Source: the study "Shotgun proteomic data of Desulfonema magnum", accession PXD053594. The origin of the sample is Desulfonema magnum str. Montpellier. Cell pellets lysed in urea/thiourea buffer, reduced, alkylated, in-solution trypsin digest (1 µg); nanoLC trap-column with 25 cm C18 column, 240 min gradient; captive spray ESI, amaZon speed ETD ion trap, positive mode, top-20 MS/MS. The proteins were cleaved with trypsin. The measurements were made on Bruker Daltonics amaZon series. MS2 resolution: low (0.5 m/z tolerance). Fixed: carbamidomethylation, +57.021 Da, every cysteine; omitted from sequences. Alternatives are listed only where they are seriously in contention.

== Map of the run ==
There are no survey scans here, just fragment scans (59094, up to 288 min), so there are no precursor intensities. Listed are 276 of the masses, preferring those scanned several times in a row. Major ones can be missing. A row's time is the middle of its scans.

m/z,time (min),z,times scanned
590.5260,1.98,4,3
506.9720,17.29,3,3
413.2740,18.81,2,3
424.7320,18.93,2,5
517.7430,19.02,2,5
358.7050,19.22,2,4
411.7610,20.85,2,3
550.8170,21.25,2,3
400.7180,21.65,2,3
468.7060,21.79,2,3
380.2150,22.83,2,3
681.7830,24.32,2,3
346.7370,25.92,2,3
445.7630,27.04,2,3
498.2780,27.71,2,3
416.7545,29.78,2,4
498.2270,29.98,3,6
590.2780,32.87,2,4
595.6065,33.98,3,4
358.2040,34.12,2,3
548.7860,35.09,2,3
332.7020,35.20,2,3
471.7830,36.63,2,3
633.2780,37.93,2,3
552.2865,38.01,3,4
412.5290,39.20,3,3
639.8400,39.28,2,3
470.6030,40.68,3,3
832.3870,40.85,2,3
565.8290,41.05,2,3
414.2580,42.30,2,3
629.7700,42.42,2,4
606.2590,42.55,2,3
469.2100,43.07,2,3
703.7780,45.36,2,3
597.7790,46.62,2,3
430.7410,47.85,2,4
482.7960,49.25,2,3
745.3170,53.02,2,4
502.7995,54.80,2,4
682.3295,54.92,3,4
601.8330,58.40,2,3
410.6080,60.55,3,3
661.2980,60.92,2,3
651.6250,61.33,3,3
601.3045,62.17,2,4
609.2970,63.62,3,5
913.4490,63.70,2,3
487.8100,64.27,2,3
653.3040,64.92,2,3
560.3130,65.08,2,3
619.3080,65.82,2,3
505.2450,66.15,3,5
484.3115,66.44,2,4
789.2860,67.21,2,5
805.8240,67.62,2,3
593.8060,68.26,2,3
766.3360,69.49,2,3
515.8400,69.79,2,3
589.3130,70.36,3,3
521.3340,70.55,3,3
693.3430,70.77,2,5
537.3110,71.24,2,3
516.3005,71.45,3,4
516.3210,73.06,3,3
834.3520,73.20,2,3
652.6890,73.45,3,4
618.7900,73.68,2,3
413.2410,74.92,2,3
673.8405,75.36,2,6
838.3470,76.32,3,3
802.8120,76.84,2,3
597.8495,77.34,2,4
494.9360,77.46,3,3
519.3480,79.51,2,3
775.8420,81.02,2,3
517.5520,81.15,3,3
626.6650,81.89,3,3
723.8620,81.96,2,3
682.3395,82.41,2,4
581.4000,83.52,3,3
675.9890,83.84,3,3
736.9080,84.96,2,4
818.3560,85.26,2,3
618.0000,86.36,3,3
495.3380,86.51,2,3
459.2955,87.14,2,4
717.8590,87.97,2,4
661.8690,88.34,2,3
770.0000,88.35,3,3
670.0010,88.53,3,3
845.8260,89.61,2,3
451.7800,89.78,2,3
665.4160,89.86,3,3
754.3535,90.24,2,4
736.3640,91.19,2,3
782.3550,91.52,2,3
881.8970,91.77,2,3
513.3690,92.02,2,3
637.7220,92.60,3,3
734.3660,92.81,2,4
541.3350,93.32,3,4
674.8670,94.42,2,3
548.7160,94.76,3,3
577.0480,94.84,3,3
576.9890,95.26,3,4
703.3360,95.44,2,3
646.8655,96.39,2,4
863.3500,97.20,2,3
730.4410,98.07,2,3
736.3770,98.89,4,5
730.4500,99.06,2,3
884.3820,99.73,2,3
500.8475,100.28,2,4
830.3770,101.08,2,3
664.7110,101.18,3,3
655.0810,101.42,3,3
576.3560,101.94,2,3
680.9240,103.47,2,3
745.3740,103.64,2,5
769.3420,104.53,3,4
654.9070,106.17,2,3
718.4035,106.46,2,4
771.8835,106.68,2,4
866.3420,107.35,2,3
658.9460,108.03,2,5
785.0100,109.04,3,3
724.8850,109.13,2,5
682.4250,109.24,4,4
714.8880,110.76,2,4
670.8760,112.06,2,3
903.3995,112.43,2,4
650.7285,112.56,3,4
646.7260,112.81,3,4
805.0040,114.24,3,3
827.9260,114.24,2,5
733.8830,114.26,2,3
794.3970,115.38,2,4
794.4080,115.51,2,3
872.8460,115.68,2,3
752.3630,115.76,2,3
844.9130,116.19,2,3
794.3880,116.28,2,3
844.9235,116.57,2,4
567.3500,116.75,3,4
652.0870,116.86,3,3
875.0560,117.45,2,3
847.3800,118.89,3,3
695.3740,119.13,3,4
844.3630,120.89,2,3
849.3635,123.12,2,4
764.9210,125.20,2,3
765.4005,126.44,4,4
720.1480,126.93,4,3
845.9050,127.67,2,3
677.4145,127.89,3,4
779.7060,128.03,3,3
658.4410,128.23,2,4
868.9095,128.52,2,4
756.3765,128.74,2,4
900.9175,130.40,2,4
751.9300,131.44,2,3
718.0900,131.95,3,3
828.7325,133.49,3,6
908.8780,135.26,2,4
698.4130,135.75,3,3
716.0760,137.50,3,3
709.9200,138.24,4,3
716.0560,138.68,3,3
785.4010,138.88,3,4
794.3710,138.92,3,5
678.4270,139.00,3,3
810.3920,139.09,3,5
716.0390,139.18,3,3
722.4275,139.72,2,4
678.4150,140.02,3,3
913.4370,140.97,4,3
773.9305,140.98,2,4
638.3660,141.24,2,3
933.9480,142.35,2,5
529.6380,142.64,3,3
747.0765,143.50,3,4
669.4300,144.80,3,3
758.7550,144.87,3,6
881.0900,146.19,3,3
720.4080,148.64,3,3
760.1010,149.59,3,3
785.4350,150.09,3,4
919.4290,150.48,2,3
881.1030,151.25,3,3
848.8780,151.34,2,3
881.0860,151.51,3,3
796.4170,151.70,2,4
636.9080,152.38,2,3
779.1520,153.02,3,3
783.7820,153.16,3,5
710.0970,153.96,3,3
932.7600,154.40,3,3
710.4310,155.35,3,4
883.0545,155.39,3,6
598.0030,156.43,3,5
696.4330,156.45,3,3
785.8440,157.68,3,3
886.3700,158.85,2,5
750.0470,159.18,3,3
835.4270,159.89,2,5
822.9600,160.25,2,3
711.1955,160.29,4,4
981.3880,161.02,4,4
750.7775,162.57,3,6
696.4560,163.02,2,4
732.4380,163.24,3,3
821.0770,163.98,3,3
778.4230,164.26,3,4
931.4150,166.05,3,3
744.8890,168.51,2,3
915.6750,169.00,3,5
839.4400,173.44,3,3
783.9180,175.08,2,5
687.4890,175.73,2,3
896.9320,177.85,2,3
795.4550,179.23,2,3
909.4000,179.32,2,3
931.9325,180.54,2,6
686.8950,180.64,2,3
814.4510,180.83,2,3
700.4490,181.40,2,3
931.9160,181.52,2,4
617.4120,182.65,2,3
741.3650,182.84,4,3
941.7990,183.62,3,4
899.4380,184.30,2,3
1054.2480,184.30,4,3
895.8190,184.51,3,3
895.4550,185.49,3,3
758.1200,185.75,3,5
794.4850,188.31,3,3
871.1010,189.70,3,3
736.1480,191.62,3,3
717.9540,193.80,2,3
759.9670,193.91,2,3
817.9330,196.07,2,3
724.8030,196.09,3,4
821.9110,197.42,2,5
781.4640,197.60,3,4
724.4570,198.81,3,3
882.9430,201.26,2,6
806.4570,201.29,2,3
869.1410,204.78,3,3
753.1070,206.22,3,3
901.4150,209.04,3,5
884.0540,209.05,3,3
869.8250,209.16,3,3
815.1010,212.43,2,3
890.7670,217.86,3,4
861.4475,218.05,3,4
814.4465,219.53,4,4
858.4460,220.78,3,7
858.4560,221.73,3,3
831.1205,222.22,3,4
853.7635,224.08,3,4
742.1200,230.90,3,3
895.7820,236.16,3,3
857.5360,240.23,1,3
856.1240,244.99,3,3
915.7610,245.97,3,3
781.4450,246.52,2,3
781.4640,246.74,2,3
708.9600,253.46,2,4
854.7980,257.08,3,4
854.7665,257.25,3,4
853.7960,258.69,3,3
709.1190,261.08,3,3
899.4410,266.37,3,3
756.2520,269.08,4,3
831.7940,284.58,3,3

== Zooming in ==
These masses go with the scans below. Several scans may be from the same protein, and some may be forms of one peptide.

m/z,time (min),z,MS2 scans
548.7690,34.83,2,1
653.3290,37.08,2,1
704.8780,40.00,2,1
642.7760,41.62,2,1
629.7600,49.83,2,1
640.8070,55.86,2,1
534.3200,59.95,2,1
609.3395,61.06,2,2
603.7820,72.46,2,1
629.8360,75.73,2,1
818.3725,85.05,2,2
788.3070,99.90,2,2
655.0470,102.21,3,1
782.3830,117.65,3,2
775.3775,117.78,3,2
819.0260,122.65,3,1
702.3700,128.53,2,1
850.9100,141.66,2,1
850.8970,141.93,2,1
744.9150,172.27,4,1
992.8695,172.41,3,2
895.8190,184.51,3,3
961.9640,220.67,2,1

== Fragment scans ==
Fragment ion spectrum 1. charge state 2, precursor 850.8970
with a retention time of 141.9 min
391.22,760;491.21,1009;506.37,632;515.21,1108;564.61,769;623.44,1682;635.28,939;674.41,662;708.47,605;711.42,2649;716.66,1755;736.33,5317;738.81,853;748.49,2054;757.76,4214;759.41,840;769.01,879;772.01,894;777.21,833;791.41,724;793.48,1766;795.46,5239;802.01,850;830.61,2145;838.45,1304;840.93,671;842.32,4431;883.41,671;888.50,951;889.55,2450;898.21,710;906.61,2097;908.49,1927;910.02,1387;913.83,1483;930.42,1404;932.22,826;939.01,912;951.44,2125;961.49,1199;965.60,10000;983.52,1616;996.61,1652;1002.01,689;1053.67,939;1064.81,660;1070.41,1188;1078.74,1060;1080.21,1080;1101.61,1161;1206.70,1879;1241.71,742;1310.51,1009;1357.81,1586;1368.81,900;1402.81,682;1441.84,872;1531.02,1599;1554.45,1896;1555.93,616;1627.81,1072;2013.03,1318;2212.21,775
Proposed peptides:
  SVLCYIGLCEDMIK - very strong
Fragment matches:
391.22,y3
506.37,y4
623.44,b5
635.28,y5
708.47,a6
736.33,b6
757.76,y12^2+
793.48,b7
795.46,y6
842.32,precursor-H2O^2+
888.50,b8-H2O
906.61,b8
908.49,y7
965.60,y8
1078.74,y9
1241.71,y10
1441.84,b12

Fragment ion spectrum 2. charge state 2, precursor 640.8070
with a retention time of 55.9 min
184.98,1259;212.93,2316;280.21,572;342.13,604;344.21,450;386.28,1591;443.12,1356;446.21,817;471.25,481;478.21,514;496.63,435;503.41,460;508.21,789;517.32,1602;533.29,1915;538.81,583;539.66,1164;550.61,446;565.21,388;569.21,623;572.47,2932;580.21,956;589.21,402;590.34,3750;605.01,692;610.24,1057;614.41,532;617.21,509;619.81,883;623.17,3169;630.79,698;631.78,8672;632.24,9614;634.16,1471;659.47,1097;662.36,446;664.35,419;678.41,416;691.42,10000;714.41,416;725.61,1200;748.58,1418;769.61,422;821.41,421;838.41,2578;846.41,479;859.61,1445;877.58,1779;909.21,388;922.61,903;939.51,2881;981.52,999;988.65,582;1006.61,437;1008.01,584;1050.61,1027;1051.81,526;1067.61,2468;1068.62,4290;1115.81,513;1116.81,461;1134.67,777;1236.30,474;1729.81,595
Proposed peptides:
  LVETFGTEEQK - very strong
Fragment matches:
184.98,a2
212.93,b2
342.13,b3
386.28,y3-H2O
443.12,b4
533.29,y4
572.47,b5-H2O
590.34,b5
617.21,y5-NH3
632.24,precursor-H2O^2+
634.16,y5
691.42,y6
748.58,b7
821.41,y7-NH3
838.41,y7
859.61,b8-H2O
877.58,b8
939.51,y8
988.65,b9-H2O
1006.61,b9
1050.61,y9-H2O
1051.81,y9-H2O M+1
1068.62,y9
1134.67,b10

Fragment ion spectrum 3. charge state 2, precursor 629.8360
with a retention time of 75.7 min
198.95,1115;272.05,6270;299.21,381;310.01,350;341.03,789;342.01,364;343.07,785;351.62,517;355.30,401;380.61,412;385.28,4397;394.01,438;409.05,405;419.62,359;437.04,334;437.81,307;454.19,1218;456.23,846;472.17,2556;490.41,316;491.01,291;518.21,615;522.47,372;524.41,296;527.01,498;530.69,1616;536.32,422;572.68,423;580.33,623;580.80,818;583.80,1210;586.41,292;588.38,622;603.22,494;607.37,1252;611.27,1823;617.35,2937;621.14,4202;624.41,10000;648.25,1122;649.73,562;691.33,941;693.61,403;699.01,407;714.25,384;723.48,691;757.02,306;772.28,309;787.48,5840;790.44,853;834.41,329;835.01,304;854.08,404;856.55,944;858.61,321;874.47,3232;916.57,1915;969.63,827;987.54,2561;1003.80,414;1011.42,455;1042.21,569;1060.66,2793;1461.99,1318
Proposed peptides:
  VVGSEYPAALPR - very strong
Fragment matches:
198.95,b2
272.05,y2
343.07,b4
385.28,y3
454.19,b5-H2O
456.23,y4
472.17,b5
530.69,y10^2+
580.80,y11^2+
607.37,y6-NH3 or a6
617.35,b6-H2O
621.14,precursor-H2O^2+
624.41,y6
714.25,b7-H2O
787.48,y7
856.55,b9-H2O
874.47,b9
916.57,y8
969.63,b10-H2O
987.54,b10
1060.66,y10

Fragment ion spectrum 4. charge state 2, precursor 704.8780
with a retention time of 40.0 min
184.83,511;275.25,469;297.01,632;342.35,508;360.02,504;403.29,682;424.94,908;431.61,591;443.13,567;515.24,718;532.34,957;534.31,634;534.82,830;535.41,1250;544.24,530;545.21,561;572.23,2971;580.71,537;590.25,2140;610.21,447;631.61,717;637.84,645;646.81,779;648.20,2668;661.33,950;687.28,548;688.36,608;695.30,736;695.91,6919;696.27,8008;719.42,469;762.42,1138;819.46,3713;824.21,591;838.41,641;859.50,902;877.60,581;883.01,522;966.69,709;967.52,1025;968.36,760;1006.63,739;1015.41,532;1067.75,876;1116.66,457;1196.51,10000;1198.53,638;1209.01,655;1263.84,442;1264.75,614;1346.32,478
Against scan 2, this peptide measures about 128.14 Da heavier. Recurring here: scan 2's b3, b4, b5, b8 and b9. Shifted by that mass: scan 2's y4 to 661.33 (y5 here), y5 to 762.42 (y6 here), y6 to 819.46 (y7 here), y7 to 966.69 (y8 here), y8 to 1067.75 (y9 here).
Proposed peptides:
  LVETFGTEEQKK - very strong
Fragment matches:
275.25,y2
342.35,b3
403.29,y3
443.13,b4
515.24,y4-NH3
532.34,y4
534.31,y9^2+
572.23,b5-H2O
590.25,b5
648.20,y11^2+
661.33,y5
696.27,precursor-H2O^2+
762.42,y6
819.46,y7
859.50,b8-H2O
877.60,b8
966.69,y8
1006.63,b9
1067.75,y9
1116.66,b10-H2O
1196.51,y10

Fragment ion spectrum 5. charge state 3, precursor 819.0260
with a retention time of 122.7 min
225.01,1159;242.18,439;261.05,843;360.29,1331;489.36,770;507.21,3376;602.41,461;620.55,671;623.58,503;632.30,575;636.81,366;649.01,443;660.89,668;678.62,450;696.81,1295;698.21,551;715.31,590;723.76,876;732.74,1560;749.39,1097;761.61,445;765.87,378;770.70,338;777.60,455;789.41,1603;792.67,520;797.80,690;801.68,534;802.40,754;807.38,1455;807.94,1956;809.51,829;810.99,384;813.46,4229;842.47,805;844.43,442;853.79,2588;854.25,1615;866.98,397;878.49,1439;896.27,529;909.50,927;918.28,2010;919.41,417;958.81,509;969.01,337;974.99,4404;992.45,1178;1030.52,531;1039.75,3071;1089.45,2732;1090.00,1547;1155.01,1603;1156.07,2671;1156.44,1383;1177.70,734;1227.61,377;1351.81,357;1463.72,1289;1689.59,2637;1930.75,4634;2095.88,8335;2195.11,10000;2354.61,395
Proposed peptides:
  ADDEHLYANFSEANEELFVNK - very strong
Fragment matches:
261.05,y2
360.29,y3
489.36,y4-H2O
507.21,y4
602.41,y5-H2O
620.55,y5
632.30,b11^2+
696.81,b12^2+
723.76,b13-H2O^2+ or b13-NH3^2+
732.74,b13^2+
749.39,y6
770.70,y13^2+
789.41,b14^2+
813.46,precursor-H2O^3+
844.43,b7
853.79,b15^2+
878.49,y7
909.50,b16-H2O^2+
918.28,b16^2+
974.99,b17^2+
992.45,y8
1039.75,b18-H2O^2+
1089.45,b19-NH3^2+ or b19-H2O^2+
1155.01,b20^2+
1463.72,b13
1930.75,b17-H2O
2095.88,b18
2195.11,b19

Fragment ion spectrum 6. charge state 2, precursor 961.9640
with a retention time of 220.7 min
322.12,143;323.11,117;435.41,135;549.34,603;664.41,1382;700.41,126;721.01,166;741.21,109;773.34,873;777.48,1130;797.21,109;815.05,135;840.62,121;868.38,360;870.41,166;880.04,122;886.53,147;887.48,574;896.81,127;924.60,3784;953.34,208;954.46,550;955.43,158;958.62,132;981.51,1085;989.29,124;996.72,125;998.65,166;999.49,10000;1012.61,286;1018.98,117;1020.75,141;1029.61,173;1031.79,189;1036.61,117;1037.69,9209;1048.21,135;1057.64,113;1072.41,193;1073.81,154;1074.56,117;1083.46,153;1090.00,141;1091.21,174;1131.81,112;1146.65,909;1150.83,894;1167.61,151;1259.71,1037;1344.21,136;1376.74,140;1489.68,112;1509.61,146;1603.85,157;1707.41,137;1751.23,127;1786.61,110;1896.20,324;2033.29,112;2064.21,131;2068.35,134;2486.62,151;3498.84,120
Proposed peptides:
  DEEGQDVLIFIDNIFR - very strong
Fragment matches:
435.41,y3
549.34,y4
664.41,y5
773.34,b7
777.48,y6
868.38,b8-H2O
886.53,b8
924.60,y7
981.51,b9-H2O
999.49,b9
1037.69,y8
1146.65,b10
1150.83,y9
1259.71,b11

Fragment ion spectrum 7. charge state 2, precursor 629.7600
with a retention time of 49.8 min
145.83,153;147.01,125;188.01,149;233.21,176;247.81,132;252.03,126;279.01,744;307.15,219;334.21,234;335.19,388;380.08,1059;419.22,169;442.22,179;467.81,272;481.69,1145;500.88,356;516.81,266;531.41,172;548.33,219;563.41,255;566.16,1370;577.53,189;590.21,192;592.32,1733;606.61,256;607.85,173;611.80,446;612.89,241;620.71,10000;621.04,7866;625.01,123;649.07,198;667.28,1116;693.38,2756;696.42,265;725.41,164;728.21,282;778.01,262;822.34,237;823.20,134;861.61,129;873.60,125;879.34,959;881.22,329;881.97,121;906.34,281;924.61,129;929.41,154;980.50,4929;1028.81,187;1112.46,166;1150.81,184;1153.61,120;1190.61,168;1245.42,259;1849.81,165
Proposed peptides:
  DYTGETPCGMK - very strong
Fragment matches:
279.01,b2
335.19,y3
380.08,b3
481.69,y9-H2O^2+
548.33,b5-H2O
563.41,y10-H2O^2+
566.16,b5
592.32,y5
620.71,precursor-H2O^2+
667.28,b6
693.38,y6
822.34,y7
823.20,y7 M+1
879.34,y8
906.34,b8-H2O
980.50,y9
1112.46,b10

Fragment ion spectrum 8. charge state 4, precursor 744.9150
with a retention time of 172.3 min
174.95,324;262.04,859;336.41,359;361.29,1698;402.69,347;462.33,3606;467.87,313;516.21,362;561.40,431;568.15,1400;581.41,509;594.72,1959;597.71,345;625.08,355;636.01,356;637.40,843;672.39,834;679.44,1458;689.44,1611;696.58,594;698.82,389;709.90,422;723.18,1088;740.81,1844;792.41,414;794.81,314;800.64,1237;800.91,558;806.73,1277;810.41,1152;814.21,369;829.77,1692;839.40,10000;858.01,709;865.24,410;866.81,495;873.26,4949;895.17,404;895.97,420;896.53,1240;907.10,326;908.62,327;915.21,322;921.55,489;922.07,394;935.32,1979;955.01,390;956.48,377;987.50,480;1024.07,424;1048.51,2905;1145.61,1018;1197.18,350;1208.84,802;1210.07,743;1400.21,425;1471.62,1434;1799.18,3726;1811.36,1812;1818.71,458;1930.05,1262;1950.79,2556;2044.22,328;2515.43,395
Proposed peptides:
  YKELQDIIAILGIEELSDEDKVTVSR - very strong
Fragment matches:
262.04,y2
361.29,y3
402.69,y7^2+
462.33,y4
516.21,b4-H2O
561.40,y5
568.15,y10^2+
594.72,b10^2+
625.08,y11^2+
672.39,y6-NH3
679.44,b12^2+
689.44,y6
696.58,y19^3+
740.81,precursor-H2O^4+
800.64,b14^2+
810.41,y14^2+
839.40,y15^2+ or b22^3+
865.24,b15^2+
873.26,b23^3+
921.55,b16^2+
935.32,b25^3+
987.50,y18^2+
1048.51,y9
1208.84,b21^2+
2044.22,b18
2515.43,b22

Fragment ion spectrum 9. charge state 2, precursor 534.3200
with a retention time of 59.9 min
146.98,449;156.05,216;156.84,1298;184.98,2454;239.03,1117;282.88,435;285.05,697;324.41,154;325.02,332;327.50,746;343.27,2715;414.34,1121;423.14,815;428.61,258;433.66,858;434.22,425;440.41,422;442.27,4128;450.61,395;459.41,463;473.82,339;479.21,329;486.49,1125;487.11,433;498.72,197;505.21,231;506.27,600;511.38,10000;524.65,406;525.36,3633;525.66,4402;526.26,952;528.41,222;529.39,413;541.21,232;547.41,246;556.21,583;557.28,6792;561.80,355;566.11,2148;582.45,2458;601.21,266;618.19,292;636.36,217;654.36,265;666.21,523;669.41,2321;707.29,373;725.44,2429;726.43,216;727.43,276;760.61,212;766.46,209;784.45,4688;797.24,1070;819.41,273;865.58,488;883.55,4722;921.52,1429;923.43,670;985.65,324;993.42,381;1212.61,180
Proposed peptides:
  ALVDSAPAPVK - very strong
Fragment matches:
184.98,b2
343.27,y3
414.34,y4
442.27,y9^2+
486.49,b5
511.38,y5
525.66,precursor-H2O^2+
529.39,a6
557.28,b6
582.45,y6
636.36,b7-H2O
654.36,b7
669.41,y7
725.44,b8
726.43,b8 M+1
766.46,y8-H2O
784.45,y8
865.58,y9-H2O
883.55,y9
921.52,b10

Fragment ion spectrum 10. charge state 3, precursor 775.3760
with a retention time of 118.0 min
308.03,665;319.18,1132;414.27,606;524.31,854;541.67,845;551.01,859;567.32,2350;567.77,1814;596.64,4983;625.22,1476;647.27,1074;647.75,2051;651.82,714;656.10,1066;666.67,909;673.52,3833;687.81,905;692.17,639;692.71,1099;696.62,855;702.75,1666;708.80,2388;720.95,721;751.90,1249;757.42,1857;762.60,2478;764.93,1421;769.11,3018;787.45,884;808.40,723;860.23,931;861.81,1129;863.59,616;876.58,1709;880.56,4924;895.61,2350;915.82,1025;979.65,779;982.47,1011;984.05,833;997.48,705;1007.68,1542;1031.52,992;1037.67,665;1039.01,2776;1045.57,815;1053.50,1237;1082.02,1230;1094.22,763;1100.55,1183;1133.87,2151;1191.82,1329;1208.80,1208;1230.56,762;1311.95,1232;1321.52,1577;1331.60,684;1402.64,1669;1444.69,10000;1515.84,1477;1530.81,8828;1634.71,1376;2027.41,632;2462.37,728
Proposed peptides:
  AFLYHDHFCPGVTSGYLLVK - strong
Fragment matches:
567.32,y11^2+
596.64,b9^2+
647.75,y12^2+
656.10,b17^3+
673.52,b11^2+
692.71,y6
702.75,y18^3+
720.95,y13^2+
751.90,y19^3+
762.60,y7-NH3
769.11,precursor-H2O^3+
863.59,y8-NH3
880.56,y8
915.82,y16^2+
979.65,y9
997.48,y17^2+
1031.52,b8
1053.50,y18^2+
1133.87,y11
1191.82,b9
1444.69,b12

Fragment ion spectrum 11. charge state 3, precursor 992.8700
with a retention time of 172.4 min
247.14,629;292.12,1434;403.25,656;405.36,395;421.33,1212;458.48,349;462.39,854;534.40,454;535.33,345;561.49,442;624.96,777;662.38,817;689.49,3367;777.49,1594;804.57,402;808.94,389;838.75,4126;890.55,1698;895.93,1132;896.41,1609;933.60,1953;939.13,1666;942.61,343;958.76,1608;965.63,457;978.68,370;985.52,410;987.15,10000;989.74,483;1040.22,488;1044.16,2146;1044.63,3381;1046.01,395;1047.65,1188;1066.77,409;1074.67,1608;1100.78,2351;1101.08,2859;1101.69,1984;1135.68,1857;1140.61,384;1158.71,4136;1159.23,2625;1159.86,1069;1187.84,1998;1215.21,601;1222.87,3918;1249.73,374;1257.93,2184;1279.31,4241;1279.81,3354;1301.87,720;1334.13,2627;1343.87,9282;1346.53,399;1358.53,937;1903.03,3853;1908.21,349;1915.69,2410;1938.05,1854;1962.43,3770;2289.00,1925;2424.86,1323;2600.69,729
Same neutral mass as scan 8, at another charge and at about the same time. The peaks in common include that scan's y4, y5, y6 and y11^2+.
Proposed peptides:
  YKELQDIIAILGIEELSDEDKVTVSR - very strong
Fragment matches:
292.12,b2
403.25,b3-H2O
421.33,b3
462.39,y4
534.40,b4
561.49,y5
624.96,y11^2+
662.38,b5
689.49,y6
777.49,b6
804.57,y7
838.75,y15^2+
890.55,b7
895.93,y24^3+ or y16^2+
933.60,y8
978.68,y18-H2O^2+
985.52,b8-H2O
987.15,precursor-H2O^3+
1044.16,y19^2+
1074.67,b9
1101.08,y20^2+
1135.68,y10
1187.84,b10
1358.53,b24^2+
1903.03,y17

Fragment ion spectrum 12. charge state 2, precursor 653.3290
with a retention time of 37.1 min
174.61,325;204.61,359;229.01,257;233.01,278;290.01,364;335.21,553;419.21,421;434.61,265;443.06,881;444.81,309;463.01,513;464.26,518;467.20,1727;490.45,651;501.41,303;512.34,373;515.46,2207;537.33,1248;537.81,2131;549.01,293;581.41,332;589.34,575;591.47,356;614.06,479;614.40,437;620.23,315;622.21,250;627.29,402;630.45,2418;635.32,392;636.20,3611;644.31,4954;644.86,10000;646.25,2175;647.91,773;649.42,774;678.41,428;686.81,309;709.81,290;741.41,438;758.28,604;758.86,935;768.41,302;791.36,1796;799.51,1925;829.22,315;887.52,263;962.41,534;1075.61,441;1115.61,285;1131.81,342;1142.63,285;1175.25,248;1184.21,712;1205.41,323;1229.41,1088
Proposed peptides:
  MTGEEKDAVLGR - very strong
Fragment matches:
419.21,b4
515.46,y5
537.33,y10^2+
630.45,y6
644.31,precursor-H2O^2+
741.41,y7-NH3
791.36,b7
887.52,y8

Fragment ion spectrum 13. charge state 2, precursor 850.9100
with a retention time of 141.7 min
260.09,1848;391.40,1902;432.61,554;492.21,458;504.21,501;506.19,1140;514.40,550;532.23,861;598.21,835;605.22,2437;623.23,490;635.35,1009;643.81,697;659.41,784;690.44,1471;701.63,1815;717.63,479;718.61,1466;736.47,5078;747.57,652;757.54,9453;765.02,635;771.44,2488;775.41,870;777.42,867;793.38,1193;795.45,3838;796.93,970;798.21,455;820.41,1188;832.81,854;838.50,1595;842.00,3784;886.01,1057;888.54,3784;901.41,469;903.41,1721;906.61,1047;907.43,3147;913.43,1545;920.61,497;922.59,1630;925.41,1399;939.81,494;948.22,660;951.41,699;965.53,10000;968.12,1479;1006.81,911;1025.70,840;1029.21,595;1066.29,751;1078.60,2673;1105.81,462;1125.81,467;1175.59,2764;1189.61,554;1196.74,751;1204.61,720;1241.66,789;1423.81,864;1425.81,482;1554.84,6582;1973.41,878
The same precursor as scan 1 and at about the same time. The peaks in common include scan 1's b8, y3, y4, y5, y6, y8, y9 and y10.
Proposed peptides:
  SVLCYIGLCEDMIK - very strong
Fragment matches:
260.09,y2
391.40,y3
506.19,y4
605.22,b5-H2O
623.23,b5
635.35,y5
701.63,y11^2+
736.47,b6
775.41,b7-H2O
777.42,y6-H2O
793.38,b7
795.45,y6
842.00,precursor-H2O^2+
888.54,b8-H2O
906.61,b8
965.53,y8
1078.60,y9
1241.66,y10
1423.81,b12-H2O
1554.84,b13

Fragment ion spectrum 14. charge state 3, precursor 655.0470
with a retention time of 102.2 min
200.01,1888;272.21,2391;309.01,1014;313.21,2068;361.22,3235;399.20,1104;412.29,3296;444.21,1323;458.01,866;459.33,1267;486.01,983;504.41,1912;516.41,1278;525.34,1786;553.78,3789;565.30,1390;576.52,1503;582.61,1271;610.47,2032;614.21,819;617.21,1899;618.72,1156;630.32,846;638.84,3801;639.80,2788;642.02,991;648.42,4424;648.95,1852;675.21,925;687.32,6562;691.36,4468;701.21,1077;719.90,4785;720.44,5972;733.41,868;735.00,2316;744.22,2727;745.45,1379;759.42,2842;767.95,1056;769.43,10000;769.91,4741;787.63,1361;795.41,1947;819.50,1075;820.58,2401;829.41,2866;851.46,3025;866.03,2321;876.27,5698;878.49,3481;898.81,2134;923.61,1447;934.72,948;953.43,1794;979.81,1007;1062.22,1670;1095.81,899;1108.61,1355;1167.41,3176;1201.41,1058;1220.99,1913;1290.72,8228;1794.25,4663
Proposed peptides:
  VLNVVGRPVDGLGPISQDK - very strong
Fragment matches:
458.01,y9^2+
516.41,b10-H2O^2+
525.34,b5 or b10^2+
553.78,b11^2+
582.61,b6
610.47,b12^2+
630.32,b13-NH3^2+ or b13-H2O^2+
638.84,b13^2+
687.32,y6
691.36,y13^2+
719.90,y14^2+
735.00,b15-H2O^2+
744.22,b15^2+ or y7
769.43,y15^2+
787.63,b16^2+
851.46,b17^2+
876.27,y17^2+
923.61,y18-H2O^2+
934.72,b9

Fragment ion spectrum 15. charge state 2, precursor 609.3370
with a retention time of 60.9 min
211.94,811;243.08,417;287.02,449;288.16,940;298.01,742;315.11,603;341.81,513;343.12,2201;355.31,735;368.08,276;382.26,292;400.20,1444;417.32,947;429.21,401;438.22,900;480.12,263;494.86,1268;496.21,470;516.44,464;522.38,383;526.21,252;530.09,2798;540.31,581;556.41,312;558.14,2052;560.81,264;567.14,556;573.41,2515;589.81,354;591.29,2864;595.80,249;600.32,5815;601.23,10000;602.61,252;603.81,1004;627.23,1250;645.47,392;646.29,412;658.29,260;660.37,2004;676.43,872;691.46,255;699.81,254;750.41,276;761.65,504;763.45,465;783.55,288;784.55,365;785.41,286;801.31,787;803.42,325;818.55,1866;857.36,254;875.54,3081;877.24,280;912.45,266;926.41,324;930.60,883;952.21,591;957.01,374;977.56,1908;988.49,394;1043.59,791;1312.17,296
Proposed peptides:
  ASAIGGTSGVELR - very strong
Fragment matches:
211.94,b3-H2O
288.16,y2
315.11,a4
343.12,b4
382.26,b5-H2O
400.20,b5
417.32,y3
438.22,y9^2+
494.86,y10^2+
516.44,y4
540.31,b7-H2O
556.41,y5-NH3
558.14,b7
573.41,y5
600.32,precursor-H2O^2+
601.23,precursor-NH3^2+
627.23,b8-H2O
645.47,b8
660.37,y6
783.55,b10-H2O
818.55,y8
857.36,y9-H2O
875.54,y9
912.45,b11-H2O
930.60,b11
988.49,y10
1043.59,b12

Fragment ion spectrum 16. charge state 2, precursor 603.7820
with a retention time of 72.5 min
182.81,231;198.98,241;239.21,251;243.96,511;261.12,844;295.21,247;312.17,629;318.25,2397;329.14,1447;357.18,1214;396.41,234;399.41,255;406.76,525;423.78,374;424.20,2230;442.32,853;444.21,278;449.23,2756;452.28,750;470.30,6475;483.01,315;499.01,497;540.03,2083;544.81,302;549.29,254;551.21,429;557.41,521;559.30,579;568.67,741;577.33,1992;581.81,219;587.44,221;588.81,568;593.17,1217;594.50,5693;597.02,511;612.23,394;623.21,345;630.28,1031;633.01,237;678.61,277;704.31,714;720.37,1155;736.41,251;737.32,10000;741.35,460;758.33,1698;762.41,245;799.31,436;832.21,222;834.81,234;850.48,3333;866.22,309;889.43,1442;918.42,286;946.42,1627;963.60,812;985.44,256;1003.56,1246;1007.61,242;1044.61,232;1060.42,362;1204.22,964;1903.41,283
Proposed peptides:
  GADLLCQMGGGK - very strong
Fragment matches:
261.12,y3
318.25,y4
329.14,a4
357.18,b4
442.32,a5
449.23,y5
452.28,b5-H2O
470.30,b5
540.03,y10^2+
559.30,y6-H2O
577.33,y6
594.50,precursor-H2O^2+
612.23,b6-H2O
630.28,b6
720.37,y7-NH3
737.32,y7
741.35,b7-NH3
758.33,b7
850.48,y8
889.43,b8
918.42,a9
946.42,b9
963.60,y9
985.44,b10-H2O
1003.56,b10

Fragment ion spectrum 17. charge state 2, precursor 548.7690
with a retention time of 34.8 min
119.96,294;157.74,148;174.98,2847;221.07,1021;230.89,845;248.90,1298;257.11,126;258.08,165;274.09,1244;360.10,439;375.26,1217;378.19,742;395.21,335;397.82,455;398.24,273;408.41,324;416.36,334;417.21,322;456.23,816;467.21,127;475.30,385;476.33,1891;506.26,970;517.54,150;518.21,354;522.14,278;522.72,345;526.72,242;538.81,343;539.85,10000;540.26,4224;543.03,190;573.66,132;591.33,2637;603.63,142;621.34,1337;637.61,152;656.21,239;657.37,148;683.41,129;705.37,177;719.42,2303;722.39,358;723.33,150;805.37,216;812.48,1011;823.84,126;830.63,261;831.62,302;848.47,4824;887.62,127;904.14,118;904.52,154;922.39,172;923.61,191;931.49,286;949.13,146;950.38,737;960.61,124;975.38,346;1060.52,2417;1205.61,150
Proposed peptides:
  FTEQDTTVR - very strong
Fragment matches:
174.98,y1
221.07,a2
274.09,y2
360.10,b3-H2O
375.26,y3
378.19,b3
475.30,y8^2+
476.33,y4
506.26,b4
539.85,precursor-H2O^2+
591.33,y5
621.34,b5
719.42,y6
722.39,b6
723.33,b6 M+1
805.37,b7-H2O
848.47,y7
931.49,y8-H2O

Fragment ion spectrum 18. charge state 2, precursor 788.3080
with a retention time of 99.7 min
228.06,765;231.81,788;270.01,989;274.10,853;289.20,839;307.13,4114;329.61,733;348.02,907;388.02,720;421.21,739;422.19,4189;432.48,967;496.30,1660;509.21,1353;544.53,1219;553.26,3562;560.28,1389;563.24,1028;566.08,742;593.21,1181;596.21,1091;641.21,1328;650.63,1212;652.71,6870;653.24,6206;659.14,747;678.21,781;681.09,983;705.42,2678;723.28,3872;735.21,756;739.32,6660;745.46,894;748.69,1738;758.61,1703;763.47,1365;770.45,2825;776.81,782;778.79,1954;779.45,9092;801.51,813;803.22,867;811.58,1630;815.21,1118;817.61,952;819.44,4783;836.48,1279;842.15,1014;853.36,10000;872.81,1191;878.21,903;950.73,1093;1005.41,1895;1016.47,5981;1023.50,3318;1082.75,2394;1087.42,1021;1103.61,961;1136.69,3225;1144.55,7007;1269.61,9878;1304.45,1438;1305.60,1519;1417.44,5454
Proposed peptides:
  TGLCGAYNWMDCK - very strong
Fragment matches:
289.20,y2-H2O
307.13,y2
422.19,y3
544.53,y8^2+
553.26,y4
560.28,b6
652.71,y10^2+
705.42,b7-H2O
723.28,b7
739.32,y5
779.45,precursor-H2O^2+
819.44,b8-H2O
853.36,y6
1005.41,b9-H2O
1016.47,y7
1023.50,b9
1087.42,y8
1144.55,y9
1269.61,b11
1304.45,y10
1417.44,y11

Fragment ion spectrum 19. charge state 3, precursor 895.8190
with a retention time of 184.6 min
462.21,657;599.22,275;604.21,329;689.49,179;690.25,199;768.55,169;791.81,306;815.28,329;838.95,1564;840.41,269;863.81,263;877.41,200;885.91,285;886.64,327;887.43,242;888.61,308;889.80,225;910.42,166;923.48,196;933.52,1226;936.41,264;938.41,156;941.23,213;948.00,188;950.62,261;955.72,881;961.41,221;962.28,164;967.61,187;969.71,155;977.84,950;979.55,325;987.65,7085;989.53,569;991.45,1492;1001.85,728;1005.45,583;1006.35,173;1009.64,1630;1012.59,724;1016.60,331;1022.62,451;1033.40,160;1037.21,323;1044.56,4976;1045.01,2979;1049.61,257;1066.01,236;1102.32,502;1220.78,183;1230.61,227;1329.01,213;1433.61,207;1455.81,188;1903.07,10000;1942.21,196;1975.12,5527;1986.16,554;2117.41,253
Compared with scan 11, this peptide measures about 291.15 Da lighter. Shared peaks include that scan's y4, y6, y8, y15^2+, y17 and y19^2+. Shifted by that mass: scan 11's b7 to 599.22 (b5 here).
Proposed peptides:
  ELQDIIAILGIEELSDEDKVTVSR - strong
Fragment matches:
462.21,y4
599.22,b5
689.49,y6
815.28,y22^3+
838.95,y15^2+
886.64,y16-H2O^2+
933.52,y8
987.65,y18^2+
991.45,b9-H2O
1009.64,b9
1044.56,y19^2+
1049.61,b10-NH3
1230.61,y11-H2O
1903.07,y17

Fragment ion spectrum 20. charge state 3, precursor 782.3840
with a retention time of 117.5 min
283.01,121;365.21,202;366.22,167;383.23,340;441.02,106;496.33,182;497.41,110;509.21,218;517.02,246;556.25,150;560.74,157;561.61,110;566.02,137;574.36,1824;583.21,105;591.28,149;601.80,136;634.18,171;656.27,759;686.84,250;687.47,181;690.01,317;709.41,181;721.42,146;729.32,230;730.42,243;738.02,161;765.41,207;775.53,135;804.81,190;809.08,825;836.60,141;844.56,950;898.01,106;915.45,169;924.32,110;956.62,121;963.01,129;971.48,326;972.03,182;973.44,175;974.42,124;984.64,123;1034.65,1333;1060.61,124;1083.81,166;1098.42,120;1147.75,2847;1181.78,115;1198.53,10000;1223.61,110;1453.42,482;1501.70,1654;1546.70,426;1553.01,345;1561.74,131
Proposed peptides:
  ILREPDFYLPQEDPDIEAGK - strong
Fragment matches:
383.23,b3
517.02,y5
574.36,b9^2+
656.27,y12^2+
686.84,b11^2+
729.32,y7
809.08,b13^2+
844.56,y8
971.48,b16^2+
1034.65,b8
1147.75,b9
1198.53,y11
1501.70,b12

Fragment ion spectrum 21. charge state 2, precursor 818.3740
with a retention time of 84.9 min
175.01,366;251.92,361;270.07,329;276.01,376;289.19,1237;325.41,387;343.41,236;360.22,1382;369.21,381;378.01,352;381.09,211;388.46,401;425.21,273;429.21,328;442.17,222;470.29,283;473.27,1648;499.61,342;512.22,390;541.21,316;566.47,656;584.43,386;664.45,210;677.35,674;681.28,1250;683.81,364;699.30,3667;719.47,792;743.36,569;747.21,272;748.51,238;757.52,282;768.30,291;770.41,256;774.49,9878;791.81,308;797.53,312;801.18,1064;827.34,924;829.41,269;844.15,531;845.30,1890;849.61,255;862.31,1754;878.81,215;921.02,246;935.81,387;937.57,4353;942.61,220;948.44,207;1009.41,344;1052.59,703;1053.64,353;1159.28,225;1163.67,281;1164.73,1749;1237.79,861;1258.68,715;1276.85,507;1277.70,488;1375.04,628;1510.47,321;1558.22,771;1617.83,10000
Proposed peptides:
  TPAEANDYPGFIANR - very strong
Fragment matches:
175.01,y1
270.07,b3
289.19,y2
360.22,y3
442.17,a5
470.29,b5
473.27,y4
584.43,b6
677.35,y6
681.28,b7-H2O
683.81,y12^2+
699.30,b7
719.47,y13^2+
757.52,y7-NH3
774.49,y7
845.30,b8-NH3
862.31,b8
937.57,y8
1052.59,y9
1053.64,y9 M+1
1163.67,b11
1237.79,y11
1258.68,b12-H2O

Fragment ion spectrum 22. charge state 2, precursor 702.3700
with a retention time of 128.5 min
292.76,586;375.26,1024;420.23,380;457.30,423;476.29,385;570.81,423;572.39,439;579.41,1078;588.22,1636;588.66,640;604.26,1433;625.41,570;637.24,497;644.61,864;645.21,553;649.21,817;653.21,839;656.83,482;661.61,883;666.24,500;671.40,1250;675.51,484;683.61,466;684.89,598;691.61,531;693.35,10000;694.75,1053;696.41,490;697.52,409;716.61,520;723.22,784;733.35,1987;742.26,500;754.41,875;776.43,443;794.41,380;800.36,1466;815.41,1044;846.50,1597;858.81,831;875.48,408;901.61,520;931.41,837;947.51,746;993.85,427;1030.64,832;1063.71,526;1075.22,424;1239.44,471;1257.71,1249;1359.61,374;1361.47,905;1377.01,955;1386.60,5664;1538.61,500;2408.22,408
Proposed peptides:
  DILDTLETQDIK - very strong
Fragment matches:
375.26,y3
457.30,b4
579.41,y10-H2O^2+
588.22,y10^2+
604.26,y5
671.40,b6
693.35,precursor-H2O^2+
733.35,y6
800.36,b7
846.50,y7
901.61,b8
947.51,y8
1257.71,b11

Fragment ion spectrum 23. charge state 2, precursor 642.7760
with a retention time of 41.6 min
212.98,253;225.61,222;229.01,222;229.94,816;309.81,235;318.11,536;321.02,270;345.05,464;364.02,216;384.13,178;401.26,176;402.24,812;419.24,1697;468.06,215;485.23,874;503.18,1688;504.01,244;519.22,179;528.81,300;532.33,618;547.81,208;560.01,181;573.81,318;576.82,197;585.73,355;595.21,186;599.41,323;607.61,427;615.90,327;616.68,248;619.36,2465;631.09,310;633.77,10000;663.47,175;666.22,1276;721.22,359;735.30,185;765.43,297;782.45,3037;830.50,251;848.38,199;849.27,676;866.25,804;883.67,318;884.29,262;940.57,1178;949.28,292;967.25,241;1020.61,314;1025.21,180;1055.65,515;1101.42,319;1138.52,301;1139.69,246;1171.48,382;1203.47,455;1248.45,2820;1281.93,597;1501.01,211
Proposed peptides:
  NDDGTYSITGNK - very strong
Fragment matches:
212.98,b2-NH3
229.94,b2
318.11,y3
345.05,b3
384.13,b4-H2O
401.26,y4-H2O
402.24,b4 or y4-NH3
419.24,y4
485.23,b5-H2O
503.18,b5
504.01,b5 M+1
532.33,y5
585.73,y11^2+
619.36,y6
633.77,precursor-H2O^2+
666.22,b6
735.30,b7-H2O
765.43,y7-NH3
782.45,y7
848.38,b8-H2O
849.27,b8-NH3
866.25,b8
940.57,y9
949.28,b9-H2O
967.25,b9
1055.65,y10
1138.52,b11
1139.69,b11 M+1

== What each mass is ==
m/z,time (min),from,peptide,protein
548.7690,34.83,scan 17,FTEQDTTVR,atpD
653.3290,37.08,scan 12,MTGEEKDAVLGR,hbd2
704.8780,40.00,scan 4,LVETFGTEEQKK,acdA2
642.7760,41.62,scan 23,NDDGTYSITGNK,acdA2
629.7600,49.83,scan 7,DYTGETPCGMK,cdhC
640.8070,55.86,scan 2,LVETFGTEEQK,acdA2
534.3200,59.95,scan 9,ALVDSAPAPVK,rplL
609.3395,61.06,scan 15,ASAIGGTSGVELR,rnfC2
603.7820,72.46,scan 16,GADLLCQMGGGK,cdhC
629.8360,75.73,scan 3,VVGSEYPAALPR,rnfC2
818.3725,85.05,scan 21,TPAEANDYPGFIANR,hbd2
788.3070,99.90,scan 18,TGLCGAYNWMDCK,cdhC
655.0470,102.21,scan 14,VLNVVGRPVDGLGPISQDK,atpD
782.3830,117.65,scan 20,ILREPDFYLPQEDPDIEAGK,cdhC
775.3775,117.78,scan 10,AFLYHDHFCPGVTSGYLLVK,Formylmethanofuran dehydrogenase subunit E domain-containing protein (A0A975BQA2)
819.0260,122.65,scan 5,ADDEHLYANFSEANEELFVNK,Formylmethanofuran dehydrogenase subunit E domain-containing protein (A0A975BQA2)
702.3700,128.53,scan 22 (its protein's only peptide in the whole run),DILDTLETQDIK,rplI (rests on one peptide)
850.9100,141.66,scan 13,SVLCYIGLCEDMIK,acdA2
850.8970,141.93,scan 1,SVLCYIGLCEDMIK,acdA2
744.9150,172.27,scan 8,YKELQDIIAILGIEELSDEDKVTVSR,atpD
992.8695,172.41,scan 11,YKELQDIIAILGIEELSDEDKVTVSR,atpD
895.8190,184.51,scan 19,ELQDIIAILGIEELSDEDKVTVSR,atpD
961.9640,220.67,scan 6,DEEGQDVLIFIDNIFR,atpD

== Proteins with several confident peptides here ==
- Scans 1, 2, 4, 13 and 23: 4 peptides of Acyl-CoA dehydrogenase (acdA2, A0A975BLY8). These scans cover residues 136-147, 183-194 and 363-376 of its 603 residues.
- Scans 3 and 15: 2 peptides of Ion-translocating oxidoreductase complex, subunit C (rnfC2, A0A975GSK6). These scans cover residues 203-227 of its 430 residues.
- Scans 5 and 10: 2 peptides of Formylmethanofuran dehydrogenase subunit E domain-containing protein (dnm_057640, A0A975BQA2). These scans cover residues 164-184 and 211-230 of its 398 residues.
- Scans 6, 8, 11, 14, 17 and 19: 5 peptides of ATP synthase subunit beta (atpD, A0A975BXK7). These scans cover residues 95-113, 124-132, 240-255 and 376-401 of its 471 residues.
- Scans 7, 16, 18 and 20: 4 peptides of CO-methylating acetyl-CoA synthase (cdhC, A0A975BGZ4). These scans cover residues 109-128, 343-354, 533-545 and 625-635 of its 737 residues.
- Scans 12 and 21: 2 peptides of 3-hydroxybutyryl-CoA dehydrogenase (hbd2, A0A975BPP4). These scans cover residues 59-70 and 177-191 of its 283 residues.